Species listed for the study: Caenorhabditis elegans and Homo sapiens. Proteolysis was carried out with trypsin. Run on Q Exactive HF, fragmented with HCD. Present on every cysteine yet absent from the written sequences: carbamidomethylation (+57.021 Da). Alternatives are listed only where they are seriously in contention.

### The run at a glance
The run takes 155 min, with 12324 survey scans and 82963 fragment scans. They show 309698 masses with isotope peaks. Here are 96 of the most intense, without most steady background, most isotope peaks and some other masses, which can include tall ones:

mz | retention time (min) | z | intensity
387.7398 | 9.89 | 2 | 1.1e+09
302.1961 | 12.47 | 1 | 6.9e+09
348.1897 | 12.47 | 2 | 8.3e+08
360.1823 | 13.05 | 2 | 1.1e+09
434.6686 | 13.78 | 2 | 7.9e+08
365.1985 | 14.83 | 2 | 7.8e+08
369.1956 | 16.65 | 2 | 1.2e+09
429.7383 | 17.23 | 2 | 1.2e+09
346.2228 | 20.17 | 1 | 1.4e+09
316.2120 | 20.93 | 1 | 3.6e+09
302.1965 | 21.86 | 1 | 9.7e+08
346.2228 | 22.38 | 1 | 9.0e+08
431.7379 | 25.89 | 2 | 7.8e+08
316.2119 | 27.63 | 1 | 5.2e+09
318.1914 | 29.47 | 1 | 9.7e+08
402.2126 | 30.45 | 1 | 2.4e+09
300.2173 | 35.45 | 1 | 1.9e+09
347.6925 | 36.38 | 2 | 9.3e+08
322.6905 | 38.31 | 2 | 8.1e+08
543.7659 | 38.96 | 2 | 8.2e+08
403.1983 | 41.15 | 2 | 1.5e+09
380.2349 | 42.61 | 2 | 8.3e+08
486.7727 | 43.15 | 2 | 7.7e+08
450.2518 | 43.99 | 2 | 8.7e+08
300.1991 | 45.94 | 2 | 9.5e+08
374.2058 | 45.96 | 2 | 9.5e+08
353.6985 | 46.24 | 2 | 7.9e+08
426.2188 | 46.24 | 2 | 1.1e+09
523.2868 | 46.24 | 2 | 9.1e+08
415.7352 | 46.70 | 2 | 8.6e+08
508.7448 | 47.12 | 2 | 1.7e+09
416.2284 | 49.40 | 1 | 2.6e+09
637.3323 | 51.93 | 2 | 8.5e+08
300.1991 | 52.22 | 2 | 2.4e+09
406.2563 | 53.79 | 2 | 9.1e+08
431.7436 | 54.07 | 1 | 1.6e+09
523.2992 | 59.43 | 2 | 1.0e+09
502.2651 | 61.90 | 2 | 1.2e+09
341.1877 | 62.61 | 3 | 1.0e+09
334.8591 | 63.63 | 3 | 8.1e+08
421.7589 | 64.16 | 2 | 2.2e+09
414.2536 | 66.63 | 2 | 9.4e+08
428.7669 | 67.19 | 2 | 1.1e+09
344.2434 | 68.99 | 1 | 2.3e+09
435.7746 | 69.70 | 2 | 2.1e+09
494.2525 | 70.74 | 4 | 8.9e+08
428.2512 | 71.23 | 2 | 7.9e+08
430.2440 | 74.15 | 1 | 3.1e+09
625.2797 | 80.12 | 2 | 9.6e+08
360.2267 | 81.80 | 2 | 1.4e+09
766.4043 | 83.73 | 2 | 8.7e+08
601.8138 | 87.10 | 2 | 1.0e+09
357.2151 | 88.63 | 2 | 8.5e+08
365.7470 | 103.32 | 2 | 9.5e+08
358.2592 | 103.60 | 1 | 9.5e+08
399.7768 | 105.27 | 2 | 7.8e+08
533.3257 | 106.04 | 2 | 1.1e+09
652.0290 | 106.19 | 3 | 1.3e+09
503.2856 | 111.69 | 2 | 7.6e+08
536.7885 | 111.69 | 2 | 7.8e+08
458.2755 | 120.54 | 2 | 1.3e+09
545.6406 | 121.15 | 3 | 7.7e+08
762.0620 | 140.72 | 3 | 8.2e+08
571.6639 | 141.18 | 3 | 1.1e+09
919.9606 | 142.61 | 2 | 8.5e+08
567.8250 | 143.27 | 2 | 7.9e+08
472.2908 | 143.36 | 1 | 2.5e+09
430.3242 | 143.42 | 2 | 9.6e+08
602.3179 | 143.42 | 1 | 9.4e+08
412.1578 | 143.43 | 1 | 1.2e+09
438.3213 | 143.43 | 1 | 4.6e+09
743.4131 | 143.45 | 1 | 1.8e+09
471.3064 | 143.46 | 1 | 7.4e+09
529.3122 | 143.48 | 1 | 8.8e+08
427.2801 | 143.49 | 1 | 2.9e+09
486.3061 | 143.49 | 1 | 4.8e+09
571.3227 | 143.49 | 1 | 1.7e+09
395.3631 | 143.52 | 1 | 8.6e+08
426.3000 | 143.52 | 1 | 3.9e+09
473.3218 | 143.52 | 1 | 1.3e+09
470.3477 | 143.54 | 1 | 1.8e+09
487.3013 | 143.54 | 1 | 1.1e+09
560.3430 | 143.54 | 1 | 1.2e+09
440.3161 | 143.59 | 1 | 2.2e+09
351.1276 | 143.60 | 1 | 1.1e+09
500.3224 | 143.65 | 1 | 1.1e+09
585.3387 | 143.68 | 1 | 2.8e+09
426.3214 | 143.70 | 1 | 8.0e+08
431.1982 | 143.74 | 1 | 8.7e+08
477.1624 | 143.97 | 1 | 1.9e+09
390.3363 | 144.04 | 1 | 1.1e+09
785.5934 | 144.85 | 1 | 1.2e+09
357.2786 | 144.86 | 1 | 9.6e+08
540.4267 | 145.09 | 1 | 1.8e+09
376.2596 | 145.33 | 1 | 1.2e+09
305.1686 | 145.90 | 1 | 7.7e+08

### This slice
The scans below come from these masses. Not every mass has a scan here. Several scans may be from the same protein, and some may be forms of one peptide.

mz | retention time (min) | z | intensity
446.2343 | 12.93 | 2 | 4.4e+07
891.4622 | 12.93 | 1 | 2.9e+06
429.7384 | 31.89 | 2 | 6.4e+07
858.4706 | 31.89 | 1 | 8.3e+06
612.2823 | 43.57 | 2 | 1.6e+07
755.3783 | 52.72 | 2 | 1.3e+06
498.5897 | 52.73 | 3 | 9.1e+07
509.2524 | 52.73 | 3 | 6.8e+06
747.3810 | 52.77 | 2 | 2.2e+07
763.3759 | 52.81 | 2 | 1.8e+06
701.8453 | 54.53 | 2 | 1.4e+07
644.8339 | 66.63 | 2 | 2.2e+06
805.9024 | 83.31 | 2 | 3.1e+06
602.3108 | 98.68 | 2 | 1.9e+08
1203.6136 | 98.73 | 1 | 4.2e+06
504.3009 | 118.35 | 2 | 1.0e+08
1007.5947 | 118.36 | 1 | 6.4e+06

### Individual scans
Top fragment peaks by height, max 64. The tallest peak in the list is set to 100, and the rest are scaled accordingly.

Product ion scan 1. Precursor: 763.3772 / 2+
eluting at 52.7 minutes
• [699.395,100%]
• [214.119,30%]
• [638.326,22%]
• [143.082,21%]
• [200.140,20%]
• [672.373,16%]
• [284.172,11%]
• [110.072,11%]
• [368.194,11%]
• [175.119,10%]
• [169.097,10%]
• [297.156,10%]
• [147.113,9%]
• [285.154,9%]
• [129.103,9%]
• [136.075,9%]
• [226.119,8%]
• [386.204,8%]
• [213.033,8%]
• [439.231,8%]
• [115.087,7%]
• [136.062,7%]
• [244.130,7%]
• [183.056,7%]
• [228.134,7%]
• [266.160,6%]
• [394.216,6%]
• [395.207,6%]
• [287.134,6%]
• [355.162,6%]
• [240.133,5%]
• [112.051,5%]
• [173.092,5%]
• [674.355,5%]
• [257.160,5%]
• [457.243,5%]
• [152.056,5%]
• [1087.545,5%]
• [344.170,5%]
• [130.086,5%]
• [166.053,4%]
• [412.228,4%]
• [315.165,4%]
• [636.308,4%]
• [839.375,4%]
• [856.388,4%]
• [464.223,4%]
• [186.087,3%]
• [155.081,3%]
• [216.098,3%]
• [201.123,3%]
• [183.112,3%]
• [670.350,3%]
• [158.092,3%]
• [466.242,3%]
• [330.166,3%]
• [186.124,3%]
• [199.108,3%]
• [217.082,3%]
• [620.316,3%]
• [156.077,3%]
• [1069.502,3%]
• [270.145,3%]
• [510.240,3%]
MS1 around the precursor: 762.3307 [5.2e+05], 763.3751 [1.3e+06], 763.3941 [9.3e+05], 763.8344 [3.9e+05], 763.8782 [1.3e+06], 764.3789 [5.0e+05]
Interpreted peaks: 110.072: H immonium | 115.087: a2 | 129.103: y1-H2O | 130.086: y1-NH3 | 143.082: b2 | 147.113: y1 | 186.124: a3 | 214.119: b3 | 226.119: int. AAT-H2O | 244.130: int. AAT | 257.160: a4 | 266.160: y2-H2O | 284.172: y2 | 285.154: b4 | 287.134: int. TAN | 315.165: int. AAAT | 355.162: int. PEQ | 368.194: b5-H2O | 386.204: b5 | 395.207: y3-NH3 | 412.228: y3 | 439.231: b6-H2O | 457.243: b6 | 620.316: y5-H2O | 638.326: y5 | 670.350: b8 | 839.375: y6-NH3 | 856.388: y6 | 1069.502: y8
Matches:
#1 AAAATANVW[+31.9898]PEQHK | 90%

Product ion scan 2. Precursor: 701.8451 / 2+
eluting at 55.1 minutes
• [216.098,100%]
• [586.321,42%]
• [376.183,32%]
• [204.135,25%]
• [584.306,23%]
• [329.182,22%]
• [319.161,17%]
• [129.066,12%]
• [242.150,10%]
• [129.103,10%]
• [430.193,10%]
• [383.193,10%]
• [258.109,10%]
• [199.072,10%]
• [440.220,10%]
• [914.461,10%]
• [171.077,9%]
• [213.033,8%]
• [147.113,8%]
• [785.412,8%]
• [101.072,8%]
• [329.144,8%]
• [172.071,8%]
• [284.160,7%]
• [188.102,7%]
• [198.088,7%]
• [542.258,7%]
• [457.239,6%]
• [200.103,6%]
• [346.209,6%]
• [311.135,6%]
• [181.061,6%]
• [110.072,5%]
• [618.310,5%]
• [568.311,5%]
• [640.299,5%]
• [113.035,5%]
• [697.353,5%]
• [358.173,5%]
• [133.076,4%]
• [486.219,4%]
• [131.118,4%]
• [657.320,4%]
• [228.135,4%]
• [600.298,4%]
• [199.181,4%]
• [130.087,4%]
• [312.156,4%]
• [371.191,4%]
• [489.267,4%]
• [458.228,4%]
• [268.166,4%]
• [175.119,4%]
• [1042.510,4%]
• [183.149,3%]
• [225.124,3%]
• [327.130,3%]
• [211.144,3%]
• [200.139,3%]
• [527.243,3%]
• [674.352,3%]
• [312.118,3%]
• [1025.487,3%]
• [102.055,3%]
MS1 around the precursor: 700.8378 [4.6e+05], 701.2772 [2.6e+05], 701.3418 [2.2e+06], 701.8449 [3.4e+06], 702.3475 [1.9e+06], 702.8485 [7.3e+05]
Interpreted peaks: -
Matches: no reliable match

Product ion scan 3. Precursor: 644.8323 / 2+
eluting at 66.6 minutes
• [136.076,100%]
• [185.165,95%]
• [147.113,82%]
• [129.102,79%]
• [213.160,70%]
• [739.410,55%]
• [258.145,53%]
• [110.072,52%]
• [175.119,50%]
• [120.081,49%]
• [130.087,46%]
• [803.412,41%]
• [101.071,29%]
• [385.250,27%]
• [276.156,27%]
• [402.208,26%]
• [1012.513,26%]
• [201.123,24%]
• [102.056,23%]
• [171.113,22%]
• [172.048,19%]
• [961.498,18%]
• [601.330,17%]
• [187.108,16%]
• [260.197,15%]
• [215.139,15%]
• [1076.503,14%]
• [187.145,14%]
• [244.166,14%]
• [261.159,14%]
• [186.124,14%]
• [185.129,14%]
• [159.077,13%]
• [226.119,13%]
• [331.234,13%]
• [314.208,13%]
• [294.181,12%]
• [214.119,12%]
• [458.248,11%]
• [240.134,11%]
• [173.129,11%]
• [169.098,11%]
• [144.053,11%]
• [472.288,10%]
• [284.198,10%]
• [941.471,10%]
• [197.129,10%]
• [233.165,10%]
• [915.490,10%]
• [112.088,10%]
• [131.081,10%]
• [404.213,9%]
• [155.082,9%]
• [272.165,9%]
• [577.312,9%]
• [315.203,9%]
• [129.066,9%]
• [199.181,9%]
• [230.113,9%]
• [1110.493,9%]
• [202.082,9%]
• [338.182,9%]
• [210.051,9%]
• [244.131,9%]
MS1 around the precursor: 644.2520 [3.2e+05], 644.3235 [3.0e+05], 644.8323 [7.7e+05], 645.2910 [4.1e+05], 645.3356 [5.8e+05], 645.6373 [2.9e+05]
Interpreted peaks: 102.056: E immonium | 112.088: R-NH3 immonium | 175.119: y1 | 185.165: a2 | 213.160: b2 | 240.134: int. VAS-H2O | 258.145: int. VAS | 284.198: b3 | 402.208: y7++ | 577.312: y5 | 739.410: y7-CH4SO | 803.412: y7 | 941.471: y9-CH4SO | 1012.513: y10-CH4SO | 1076.503: y10
Matches:
#1 LVASDPEAIM[+15.9949]AR | 90%

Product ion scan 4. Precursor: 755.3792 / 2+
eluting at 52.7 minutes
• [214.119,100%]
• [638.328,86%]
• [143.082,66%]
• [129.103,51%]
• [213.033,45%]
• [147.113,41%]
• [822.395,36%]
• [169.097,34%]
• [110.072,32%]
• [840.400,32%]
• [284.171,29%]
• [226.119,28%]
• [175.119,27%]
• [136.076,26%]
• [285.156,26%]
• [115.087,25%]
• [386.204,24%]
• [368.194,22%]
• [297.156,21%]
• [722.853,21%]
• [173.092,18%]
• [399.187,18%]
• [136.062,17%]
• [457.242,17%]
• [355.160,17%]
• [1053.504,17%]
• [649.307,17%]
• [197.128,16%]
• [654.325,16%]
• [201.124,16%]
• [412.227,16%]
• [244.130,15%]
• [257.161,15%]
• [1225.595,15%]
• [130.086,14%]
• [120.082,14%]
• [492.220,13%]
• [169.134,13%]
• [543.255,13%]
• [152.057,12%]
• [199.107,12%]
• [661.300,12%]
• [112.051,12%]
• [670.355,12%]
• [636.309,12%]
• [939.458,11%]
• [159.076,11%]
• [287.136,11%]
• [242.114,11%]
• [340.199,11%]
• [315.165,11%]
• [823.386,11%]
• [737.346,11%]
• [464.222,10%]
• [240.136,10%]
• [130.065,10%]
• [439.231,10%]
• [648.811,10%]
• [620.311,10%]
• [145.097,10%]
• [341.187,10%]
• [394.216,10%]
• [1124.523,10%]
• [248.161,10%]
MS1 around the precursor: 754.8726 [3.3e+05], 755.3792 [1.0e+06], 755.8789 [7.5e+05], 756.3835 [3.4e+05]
Relative to scan 1, the neutral mass is about 16.00 Da lighter. The peaks in common include that scan's b4, b5, b6, b8, y1, y2, y3 and y5. Shifted by that mass: that scan's y6 to 840.400, y8 to 1053.504.
Interpreted peaks: 110.072: H immonium | 115.087: a2 | 129.103: y1-H2O | 130.086: y1-NH3 | 143.082: b2 | 145.097: int. AT-CO | 147.113: y1 | 173.092: int. AT | 214.119: b3 | 226.119: int. AAT-H2O | 244.130: int. AAT | 257.161: a4 | 284.171: y2 | 285.156: b4 | 287.136: int. TAN | 315.165: int. AAAT | 355.160: int. PEQ | 368.194: b5-H2O | 386.204: b5 | 412.227: y3 | 439.231: b6-H2O | 457.242: b6 | 492.220: int. PEQH | 620.311: y5-H2O | 638.328: y5 | 648.811: y11++ | 670.355: b8 | 822.395: y6-H2O | 823.386: y6-NH3 | 840.400: y6 | 939.458: y7 | 1053.504: y8 | 1225.595: y10
Matches:
#1 AAAATANVW[+15.9949]PEQHK | 65%
#2 AAAATANVWP[+15.9949]EQHK | 5%
#3 another sequence or form | 30%
These differ only in where the modification sits.

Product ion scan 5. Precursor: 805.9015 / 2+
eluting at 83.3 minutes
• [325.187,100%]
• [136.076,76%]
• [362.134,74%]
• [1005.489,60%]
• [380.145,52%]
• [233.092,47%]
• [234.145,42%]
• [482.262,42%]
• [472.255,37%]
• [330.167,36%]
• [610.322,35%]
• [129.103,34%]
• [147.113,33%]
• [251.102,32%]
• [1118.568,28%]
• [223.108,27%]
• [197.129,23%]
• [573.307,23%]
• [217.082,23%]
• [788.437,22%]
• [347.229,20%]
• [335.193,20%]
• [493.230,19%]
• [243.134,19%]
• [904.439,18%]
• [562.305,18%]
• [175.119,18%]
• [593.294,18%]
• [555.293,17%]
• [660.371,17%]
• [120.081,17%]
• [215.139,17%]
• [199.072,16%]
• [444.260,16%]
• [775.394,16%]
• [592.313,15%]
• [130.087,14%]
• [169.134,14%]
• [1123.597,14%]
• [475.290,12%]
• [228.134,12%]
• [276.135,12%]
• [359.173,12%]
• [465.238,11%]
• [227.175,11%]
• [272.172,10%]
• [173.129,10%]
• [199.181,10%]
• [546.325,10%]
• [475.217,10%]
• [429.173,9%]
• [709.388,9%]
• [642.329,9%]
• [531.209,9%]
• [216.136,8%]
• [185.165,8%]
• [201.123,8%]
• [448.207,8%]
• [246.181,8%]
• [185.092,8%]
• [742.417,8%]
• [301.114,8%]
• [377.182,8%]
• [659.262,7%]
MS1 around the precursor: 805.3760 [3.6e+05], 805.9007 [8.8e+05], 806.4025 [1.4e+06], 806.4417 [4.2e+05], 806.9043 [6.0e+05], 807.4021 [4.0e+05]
Interpreted peaks: 129.103: y1-H2O | 130.087: y1-NH3 | 136.076: Y immonium | 147.113: y1 | 173.129: int. IS-CO | 197.129: int. LT-H2O | 199.072: int. SE-H2O | 199.181: int. LL-CO | 201.123: int. IS | 215.139: int. LT | 216.136: y2-H2O | 217.082: int. SE | 223.108: a2 | 227.175: int. LL | 233.092: b2-H2O | 234.145: y2 | 243.134: int. EL | 251.102: b2 | 301.114: int. DNA | 330.167: int. SEL | 347.229: y3 | 362.134: b3-H2O | 380.145: b3 | 429.173: int. DNAQ | 465.238: a4 | 475.217: b4-H2O | 475.290: y4 | 493.230: b4 | 546.325: y5 | 660.371: y6 | 775.394: y7 | 904.439: y8 | 1005.489: y9 | 1118.568: y10
Matches:
#1 YSELLTEDNAQISK | 99%

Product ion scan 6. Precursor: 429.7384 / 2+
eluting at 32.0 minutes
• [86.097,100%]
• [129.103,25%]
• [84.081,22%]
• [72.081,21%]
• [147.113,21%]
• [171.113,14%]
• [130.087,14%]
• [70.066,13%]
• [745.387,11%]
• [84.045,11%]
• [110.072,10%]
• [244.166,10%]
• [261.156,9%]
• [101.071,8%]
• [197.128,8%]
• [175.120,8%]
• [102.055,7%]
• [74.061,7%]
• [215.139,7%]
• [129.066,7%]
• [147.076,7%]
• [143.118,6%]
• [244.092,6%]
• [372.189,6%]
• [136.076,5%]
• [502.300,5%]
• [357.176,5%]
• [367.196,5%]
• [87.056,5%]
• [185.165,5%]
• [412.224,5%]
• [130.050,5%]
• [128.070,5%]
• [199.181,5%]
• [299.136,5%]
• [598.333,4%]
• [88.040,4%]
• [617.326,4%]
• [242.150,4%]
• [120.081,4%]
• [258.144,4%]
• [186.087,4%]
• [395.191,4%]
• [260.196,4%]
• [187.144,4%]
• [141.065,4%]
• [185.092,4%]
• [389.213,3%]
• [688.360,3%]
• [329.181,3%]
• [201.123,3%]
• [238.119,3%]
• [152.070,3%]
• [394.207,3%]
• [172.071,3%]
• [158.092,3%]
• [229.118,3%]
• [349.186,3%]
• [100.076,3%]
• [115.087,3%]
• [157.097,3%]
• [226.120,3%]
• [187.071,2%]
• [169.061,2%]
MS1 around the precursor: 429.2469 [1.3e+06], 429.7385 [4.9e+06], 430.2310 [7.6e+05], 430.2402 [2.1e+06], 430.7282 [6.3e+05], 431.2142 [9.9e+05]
Interpreted peaks: 84.045: Q-NH3 immonium | 84.081: K-NH3 immonium | 86.097: L/I immonium | 87.056: N immonium | 88.040: D immonium | 101.071: Q immonium | 129.066: int. GA | 129.103: y1-H2O | 130.087: y1-NH3 | 143.118: a2 | 147.113: y1 | 171.113: b2 | 187.071: int. AD | 201.123: int. DL-CO | 229.118: int. DL | 242.150: b3 | 244.092: int. GAD | 261.156: y2 | 329.181: a4 | 357.176: b4 | 372.189: y3-NH3 | 389.213: y3 | 502.300: y4 | 617.326: y5 | 688.360: y6 | 745.387: y7
Matches:
#1 LGADLQNK | 99%

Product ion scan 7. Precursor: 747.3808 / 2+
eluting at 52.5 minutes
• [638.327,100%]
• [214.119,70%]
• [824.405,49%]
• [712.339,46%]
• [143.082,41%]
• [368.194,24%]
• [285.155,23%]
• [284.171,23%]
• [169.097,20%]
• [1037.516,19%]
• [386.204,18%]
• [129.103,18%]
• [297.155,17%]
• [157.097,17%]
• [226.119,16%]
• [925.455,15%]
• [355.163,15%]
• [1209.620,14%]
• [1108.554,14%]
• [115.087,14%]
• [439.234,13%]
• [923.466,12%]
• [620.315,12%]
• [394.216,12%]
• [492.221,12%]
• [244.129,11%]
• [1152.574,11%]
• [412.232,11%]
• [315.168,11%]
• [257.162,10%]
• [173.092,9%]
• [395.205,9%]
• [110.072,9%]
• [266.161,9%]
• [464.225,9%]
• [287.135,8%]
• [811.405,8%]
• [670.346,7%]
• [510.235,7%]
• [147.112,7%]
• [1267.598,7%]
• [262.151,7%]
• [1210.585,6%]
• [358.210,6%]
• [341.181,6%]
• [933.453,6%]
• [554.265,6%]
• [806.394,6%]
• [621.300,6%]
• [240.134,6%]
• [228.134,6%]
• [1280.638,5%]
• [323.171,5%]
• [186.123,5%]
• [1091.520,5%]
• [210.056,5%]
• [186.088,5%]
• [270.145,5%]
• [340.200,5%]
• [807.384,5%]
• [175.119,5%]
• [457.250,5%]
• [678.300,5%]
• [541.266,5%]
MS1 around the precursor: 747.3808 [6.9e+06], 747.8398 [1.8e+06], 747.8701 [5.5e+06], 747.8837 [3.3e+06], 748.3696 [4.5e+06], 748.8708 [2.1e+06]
Relative to scan 1, this peptide measures about 31.99 Da lighter. The peaks in common include scan 1's b3, b4, b5, b8, y1, y2, y3 and y5. Shifted by that mass: that scan's y6 to 824.405, y8 to 1037.516.
Interpreted peaks: 110.072: H immonium | 115.087: a2 | 129.103: y1-H2O | 143.082: b2 | 147.112: y1 | 173.092: int. AT | 186.088: int. AN | 186.123: a3 | 214.119: b3 | 226.119: int. AAT-H2O | 244.129: int. AAT | 257.162: a4 | 266.161: y2-H2O | 284.171: y2 | 285.155: b4 | 287.135: int. TAN | 315.168: int. AAAT | 355.163: int. PEQ | 358.210: a5 | 368.194: b5-H2O | 386.204: b5 | 395.205: y3-NH3 | 412.232: y3 | 439.234: b6-H2O | 492.221: int. PEQH | 541.266: y4 | 554.265: b7-NH3 | 620.315: y5-H2O | 621.300: y5-NH3 | 638.327: y5 | 670.346: b8 | 806.394: y6-H2O | 807.384: y6-NH3 | 824.405: y6 | 923.466: y7 | 1037.516: y8 | 1091.520: y9-NH3 | 1108.554: y9 | 1210.585: b12 | 1280.638: y11
Matches:
#1 AAAATANVWPEQHK | 99%
Probably mixed in: GVADGGINVPHSESR [z=2] - 157.097: b2 | 175.119: y1 | 228.134: b3 | 262.151: y2 | 712.339: y6 | 811.405: y7 | 925.455: y8 | 1152.574: y11 | 1267.598: y12

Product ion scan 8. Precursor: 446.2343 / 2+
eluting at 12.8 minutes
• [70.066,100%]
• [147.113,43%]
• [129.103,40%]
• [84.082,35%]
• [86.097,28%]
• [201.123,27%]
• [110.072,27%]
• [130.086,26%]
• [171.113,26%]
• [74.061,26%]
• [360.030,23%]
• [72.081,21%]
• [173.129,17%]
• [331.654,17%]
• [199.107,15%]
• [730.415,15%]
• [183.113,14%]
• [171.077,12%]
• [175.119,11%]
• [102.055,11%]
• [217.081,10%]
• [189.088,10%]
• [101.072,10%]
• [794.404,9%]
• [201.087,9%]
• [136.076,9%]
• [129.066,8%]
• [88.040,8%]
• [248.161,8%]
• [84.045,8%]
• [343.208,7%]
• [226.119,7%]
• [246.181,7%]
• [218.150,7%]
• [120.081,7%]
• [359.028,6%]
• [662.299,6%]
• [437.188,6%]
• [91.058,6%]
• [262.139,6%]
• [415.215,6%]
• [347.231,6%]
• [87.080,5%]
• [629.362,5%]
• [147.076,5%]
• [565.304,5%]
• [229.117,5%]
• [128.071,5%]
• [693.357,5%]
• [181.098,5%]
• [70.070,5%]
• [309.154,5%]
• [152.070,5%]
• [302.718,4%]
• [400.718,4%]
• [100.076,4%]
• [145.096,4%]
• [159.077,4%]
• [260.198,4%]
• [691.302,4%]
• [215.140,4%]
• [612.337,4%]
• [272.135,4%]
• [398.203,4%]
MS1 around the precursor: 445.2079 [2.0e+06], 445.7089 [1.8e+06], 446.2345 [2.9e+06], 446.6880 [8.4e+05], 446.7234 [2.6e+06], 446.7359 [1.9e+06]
Interpreted peaks: 70.066: P immonium | 72.081: V immonium | 74.061: T immonium | 84.045: Q-NH3 immonium | 84.082: K-NH3 immonium | 101.072: Q immonium | 129.103: y1-H2O | 130.086: y1-NH3 | 147.113: y1 | 171.113: a2 | 181.098: b2-H2O | 199.107: b2 | 248.161: y2 | 309.154: b3-H2O | 347.231: y3 | 398.203: b4 | 565.304: y5 | 629.362: y6-CH4SO | 693.357: y6 | 794.404: y7
Matches:
#1 PTQAM[+15.9949]VTK | 99%

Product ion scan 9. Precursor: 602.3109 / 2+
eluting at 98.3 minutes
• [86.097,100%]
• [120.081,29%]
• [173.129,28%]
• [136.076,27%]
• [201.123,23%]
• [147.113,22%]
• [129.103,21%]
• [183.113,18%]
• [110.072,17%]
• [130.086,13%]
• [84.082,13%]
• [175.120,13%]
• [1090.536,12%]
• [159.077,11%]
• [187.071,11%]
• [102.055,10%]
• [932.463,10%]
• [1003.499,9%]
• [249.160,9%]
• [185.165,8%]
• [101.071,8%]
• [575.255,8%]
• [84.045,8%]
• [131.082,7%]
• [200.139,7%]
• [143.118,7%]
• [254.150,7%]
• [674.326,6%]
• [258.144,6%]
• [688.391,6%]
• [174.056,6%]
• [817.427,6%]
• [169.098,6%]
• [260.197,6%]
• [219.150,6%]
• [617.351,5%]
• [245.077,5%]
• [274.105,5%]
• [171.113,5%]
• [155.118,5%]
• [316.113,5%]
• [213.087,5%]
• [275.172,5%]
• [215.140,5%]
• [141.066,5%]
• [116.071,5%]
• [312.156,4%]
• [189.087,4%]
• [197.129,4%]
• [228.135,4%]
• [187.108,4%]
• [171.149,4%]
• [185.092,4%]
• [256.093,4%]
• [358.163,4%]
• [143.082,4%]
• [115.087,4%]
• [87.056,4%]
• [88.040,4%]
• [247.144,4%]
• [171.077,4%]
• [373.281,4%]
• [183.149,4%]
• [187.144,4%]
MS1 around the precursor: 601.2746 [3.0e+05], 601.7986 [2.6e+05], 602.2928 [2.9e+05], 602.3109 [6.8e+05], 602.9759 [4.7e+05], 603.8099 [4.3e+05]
Interpreted peaks: 84.045: E-H2O immonium | 84.082: K-NH3 immonium | 86.097: L/I immonium | 88.040: D immonium | 102.055: E immonium | 129.103: y1-H2O | 130.086: y1-NH3 | 131.082: int. SA-CO | 141.066: int. SA-H2O | 147.113: y1 | 159.077: int. SA | 173.129: a2 | 183.113: b2-H2O | 187.071: int. AD | 201.123: b2 | 245.077: int. DE | 254.150: b3-H2O | 256.093: int. SAD-H2O | 260.197: y2 | 274.105: int. SAD | 316.113: int. ADE | 358.163: int. DEL | 373.281: y3 | 617.351: y5 | 688.391: y6 | 817.427: y7 | 932.463: y8 | 1003.499: y9 | 1090.536: y10
Matches:
#1 LSADEADELLK | 99%

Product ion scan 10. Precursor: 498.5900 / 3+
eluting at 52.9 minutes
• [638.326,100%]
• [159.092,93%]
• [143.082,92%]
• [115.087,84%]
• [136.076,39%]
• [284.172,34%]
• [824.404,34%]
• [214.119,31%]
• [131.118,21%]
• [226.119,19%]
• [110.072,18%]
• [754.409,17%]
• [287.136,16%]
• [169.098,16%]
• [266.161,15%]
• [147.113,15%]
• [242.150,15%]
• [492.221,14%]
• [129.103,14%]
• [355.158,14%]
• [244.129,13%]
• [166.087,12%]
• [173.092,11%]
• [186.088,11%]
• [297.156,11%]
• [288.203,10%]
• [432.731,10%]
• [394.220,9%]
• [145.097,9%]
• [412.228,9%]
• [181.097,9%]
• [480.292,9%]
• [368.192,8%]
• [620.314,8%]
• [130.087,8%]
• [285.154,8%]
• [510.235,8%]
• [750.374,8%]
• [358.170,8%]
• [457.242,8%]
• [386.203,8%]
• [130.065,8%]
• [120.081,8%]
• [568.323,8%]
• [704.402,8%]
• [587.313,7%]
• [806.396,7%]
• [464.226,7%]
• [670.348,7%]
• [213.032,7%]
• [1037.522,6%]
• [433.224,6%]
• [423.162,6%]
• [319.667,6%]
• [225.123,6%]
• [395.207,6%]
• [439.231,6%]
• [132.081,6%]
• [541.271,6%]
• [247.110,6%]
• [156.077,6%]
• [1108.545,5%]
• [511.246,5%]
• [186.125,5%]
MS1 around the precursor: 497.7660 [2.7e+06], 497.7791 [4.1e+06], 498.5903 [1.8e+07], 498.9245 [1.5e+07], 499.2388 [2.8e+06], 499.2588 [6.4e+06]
Same neutral mass as scan 7, at another charge and at about the same time. Recurring here: that scan's y1, y2, y3, y4, y5, y6, y8 and y9.
Interpreted peaks: 110.072: H immonium | 115.087: a2 | 129.103: y1-H2O | 130.087: y1-NH3 | 143.082: b2 | 145.097: int. AT-CO | 147.113: y1 | 159.092: W immonium | 173.092: int. AT | 186.088: int. AN | 186.125: a3 | 214.119: b3 | 226.119: int. AAT-H2O | 244.129: int. AAT | 266.161: y2-H2O | 284.172: y2 | 285.154: b4 | 287.136: int. TAN | 319.667: y5++ | 355.158: int. PEQ | 358.170: int. ATAN | 368.192: b5-H2O | 386.203: b5 | 394.220: y3-H2O | 395.207: y3-NH3 | 412.228: y3 | 439.231: b6-H2O | 457.242: b6 | 492.221: int. PEQH | 541.271: y4 | 620.314: y5-H2O | 638.326: y5 | 670.348: b8 | 806.396: y6-H2O | 824.404: y6 | 1037.522: y8 | 1108.545: y9
Matches:
#1 AAAATANVWPEQHK | 99%

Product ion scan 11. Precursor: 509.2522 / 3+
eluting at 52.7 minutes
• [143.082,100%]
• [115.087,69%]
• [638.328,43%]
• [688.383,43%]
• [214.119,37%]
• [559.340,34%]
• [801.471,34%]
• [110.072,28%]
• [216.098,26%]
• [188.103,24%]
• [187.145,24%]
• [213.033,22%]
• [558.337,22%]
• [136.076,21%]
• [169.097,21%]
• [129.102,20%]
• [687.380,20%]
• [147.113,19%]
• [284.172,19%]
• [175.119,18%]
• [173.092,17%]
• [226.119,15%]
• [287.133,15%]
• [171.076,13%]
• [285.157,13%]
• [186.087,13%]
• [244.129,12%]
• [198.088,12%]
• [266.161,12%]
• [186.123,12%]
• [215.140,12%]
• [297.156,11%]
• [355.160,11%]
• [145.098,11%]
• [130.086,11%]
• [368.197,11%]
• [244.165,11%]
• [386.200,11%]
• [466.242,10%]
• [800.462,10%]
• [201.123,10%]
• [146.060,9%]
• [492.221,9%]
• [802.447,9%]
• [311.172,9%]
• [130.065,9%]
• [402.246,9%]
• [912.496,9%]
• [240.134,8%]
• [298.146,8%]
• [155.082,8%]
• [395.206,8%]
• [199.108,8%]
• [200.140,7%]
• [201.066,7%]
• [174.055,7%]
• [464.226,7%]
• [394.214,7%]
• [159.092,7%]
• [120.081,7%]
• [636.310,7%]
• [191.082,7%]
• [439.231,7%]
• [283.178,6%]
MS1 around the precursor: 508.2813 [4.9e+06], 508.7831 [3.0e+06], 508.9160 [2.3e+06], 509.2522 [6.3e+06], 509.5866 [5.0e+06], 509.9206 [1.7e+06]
Same neutral mass as scan 1, in a different charge state and at about the same time. Recurring here: that scan's b2, b3, b4, b5, y1, y2 and y5.
Interpreted peaks: 110.072: H immonium | 115.087: a2 | 129.102: y1-H2O | 130.086: y1-NH3 | 143.082: b2 | 147.113: y1 | 159.092: W immonium | 186.123: a3 | 214.119: b3 | 226.119: int. AAT-H2O | 244.129: int. AAT | 266.161: y2-H2O | 284.172: y2 | 285.157: b4 | 287.133: int. TAN | 355.160: int. PEQ | 368.197: b5-H2O | 386.200: b5 | 395.206: y3-NH3 | 439.231: b6-H2O | 492.221: int. PEQH | 638.328: y5
Matches:
#1 AAAATANVW[+31.9898]PEQHK | 85%
#2 another sequence or form | 15%

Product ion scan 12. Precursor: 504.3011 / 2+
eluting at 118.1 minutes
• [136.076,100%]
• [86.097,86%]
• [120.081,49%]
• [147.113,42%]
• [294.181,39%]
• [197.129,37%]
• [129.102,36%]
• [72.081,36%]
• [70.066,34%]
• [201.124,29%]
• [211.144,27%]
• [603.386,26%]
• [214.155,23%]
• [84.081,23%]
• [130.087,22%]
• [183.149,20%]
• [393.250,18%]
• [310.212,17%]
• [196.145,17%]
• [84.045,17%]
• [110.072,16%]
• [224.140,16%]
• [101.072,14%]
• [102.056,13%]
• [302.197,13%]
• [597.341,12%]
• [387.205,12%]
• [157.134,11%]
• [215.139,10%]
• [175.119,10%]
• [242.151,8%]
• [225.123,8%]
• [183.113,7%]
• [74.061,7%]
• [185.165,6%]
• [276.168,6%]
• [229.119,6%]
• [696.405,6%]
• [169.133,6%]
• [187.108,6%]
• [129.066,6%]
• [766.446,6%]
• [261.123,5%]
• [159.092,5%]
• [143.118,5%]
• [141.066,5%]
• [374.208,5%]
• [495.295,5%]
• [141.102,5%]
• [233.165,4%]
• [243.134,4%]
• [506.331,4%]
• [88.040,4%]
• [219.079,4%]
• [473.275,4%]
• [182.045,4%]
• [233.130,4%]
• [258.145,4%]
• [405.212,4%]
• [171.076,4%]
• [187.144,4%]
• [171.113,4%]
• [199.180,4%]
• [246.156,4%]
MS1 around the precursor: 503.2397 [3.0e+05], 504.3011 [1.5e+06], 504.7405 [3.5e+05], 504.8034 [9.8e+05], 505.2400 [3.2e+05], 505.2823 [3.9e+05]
Interpreted peaks: 70.066: P immonium | 72.081: V immonium | 84.045: Q-NH3 immonium | 84.081: K-NH3 immonium | 86.097: L/I immonium | 101.072: a1 | 120.081: F immonium | 129.102: y1-H2O | 130.087: y1-NH3 | 136.076: Y immonium | 147.113: y1 | 183.149: int. PI-CO | 211.144: int. PI | 214.155: a2 | 224.140: b2-H2O | 225.123: b2-NH3 | 233.130: int. YP-CO | 242.151: b2 | 261.123: int. YP | 294.181: y2 | 302.197: y5++ | 310.212: int. PIV | 374.208: int. LYP | 387.205: b3-H2O | 393.250: y3 | 405.212: b3 | 473.275: int. YPIV | 495.295: prec-H2O++ | 506.331: y4 | 597.341: b5-H2O | 603.386: y5 | 696.405: b6-H2O | 766.446: y6
Matches:
#1 QLYPIVFK | 99%

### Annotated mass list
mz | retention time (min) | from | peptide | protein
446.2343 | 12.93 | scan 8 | PTQAM[+15.9949]VTK | mlc-3
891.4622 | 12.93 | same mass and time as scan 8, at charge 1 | PTQAM[+15.9949]VTK | mlc-3
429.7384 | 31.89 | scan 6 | LGADLQNK | F37H8.5
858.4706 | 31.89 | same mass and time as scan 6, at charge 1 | LGADLQNK | F37H8.5
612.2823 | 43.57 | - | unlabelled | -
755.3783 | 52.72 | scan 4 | AAAATANVW[+15.9949]PEQHK (uncertain) | F37H8.5, if the peptide is right
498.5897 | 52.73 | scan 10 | AAAATANVWPEQHK | F37H8.5
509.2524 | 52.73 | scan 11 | AAAATANVW[+31.9898]PEQHK | F37H8.5
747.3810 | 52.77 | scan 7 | AAAATANVWPEQHK | F37H8.5
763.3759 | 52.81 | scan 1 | AAAATANVW[+31.9898]PEQHK | F37H8.5
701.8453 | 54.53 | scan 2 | unlabelled | -
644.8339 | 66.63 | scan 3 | LVASDPEAIM[+15.9949]AR | Tetratricopeptide repeat protein 38 (Q9XW01)
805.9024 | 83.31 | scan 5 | YSELLTEDNAQISK | a variant or close relative of Tetratricopeptide repeat protein 38 (Q9XW01)
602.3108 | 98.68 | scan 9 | LSADEADELLK | mlc-3
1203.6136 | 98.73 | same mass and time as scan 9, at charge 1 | LSADEADELLK | mlc-3
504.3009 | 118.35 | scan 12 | QLYPIVFK | F37H8.5
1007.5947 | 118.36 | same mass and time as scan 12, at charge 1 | QLYPIVFK | F37H8.5

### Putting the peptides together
- Scans 1, 6, 7, 10, 11 and 12: 3 peptides of GILT-like protein F37H8.5 (F37H8.5, O17861). These scans cover residues 96-103 and 200-221 of its 277 residues. Scan 4 may belong here too.
- Scans 3 and 5: 2 peptides of Tetratricopeptide repeat protein 38 (CELE_Y54G11A.7, Q9XW01) or of its close relatives.
- Scans 8 and 9: 2 peptides of Myosin, essential light chain (mlc-3, P53014). These scans cover residues 40-47 and 116-126 of its 153 residues.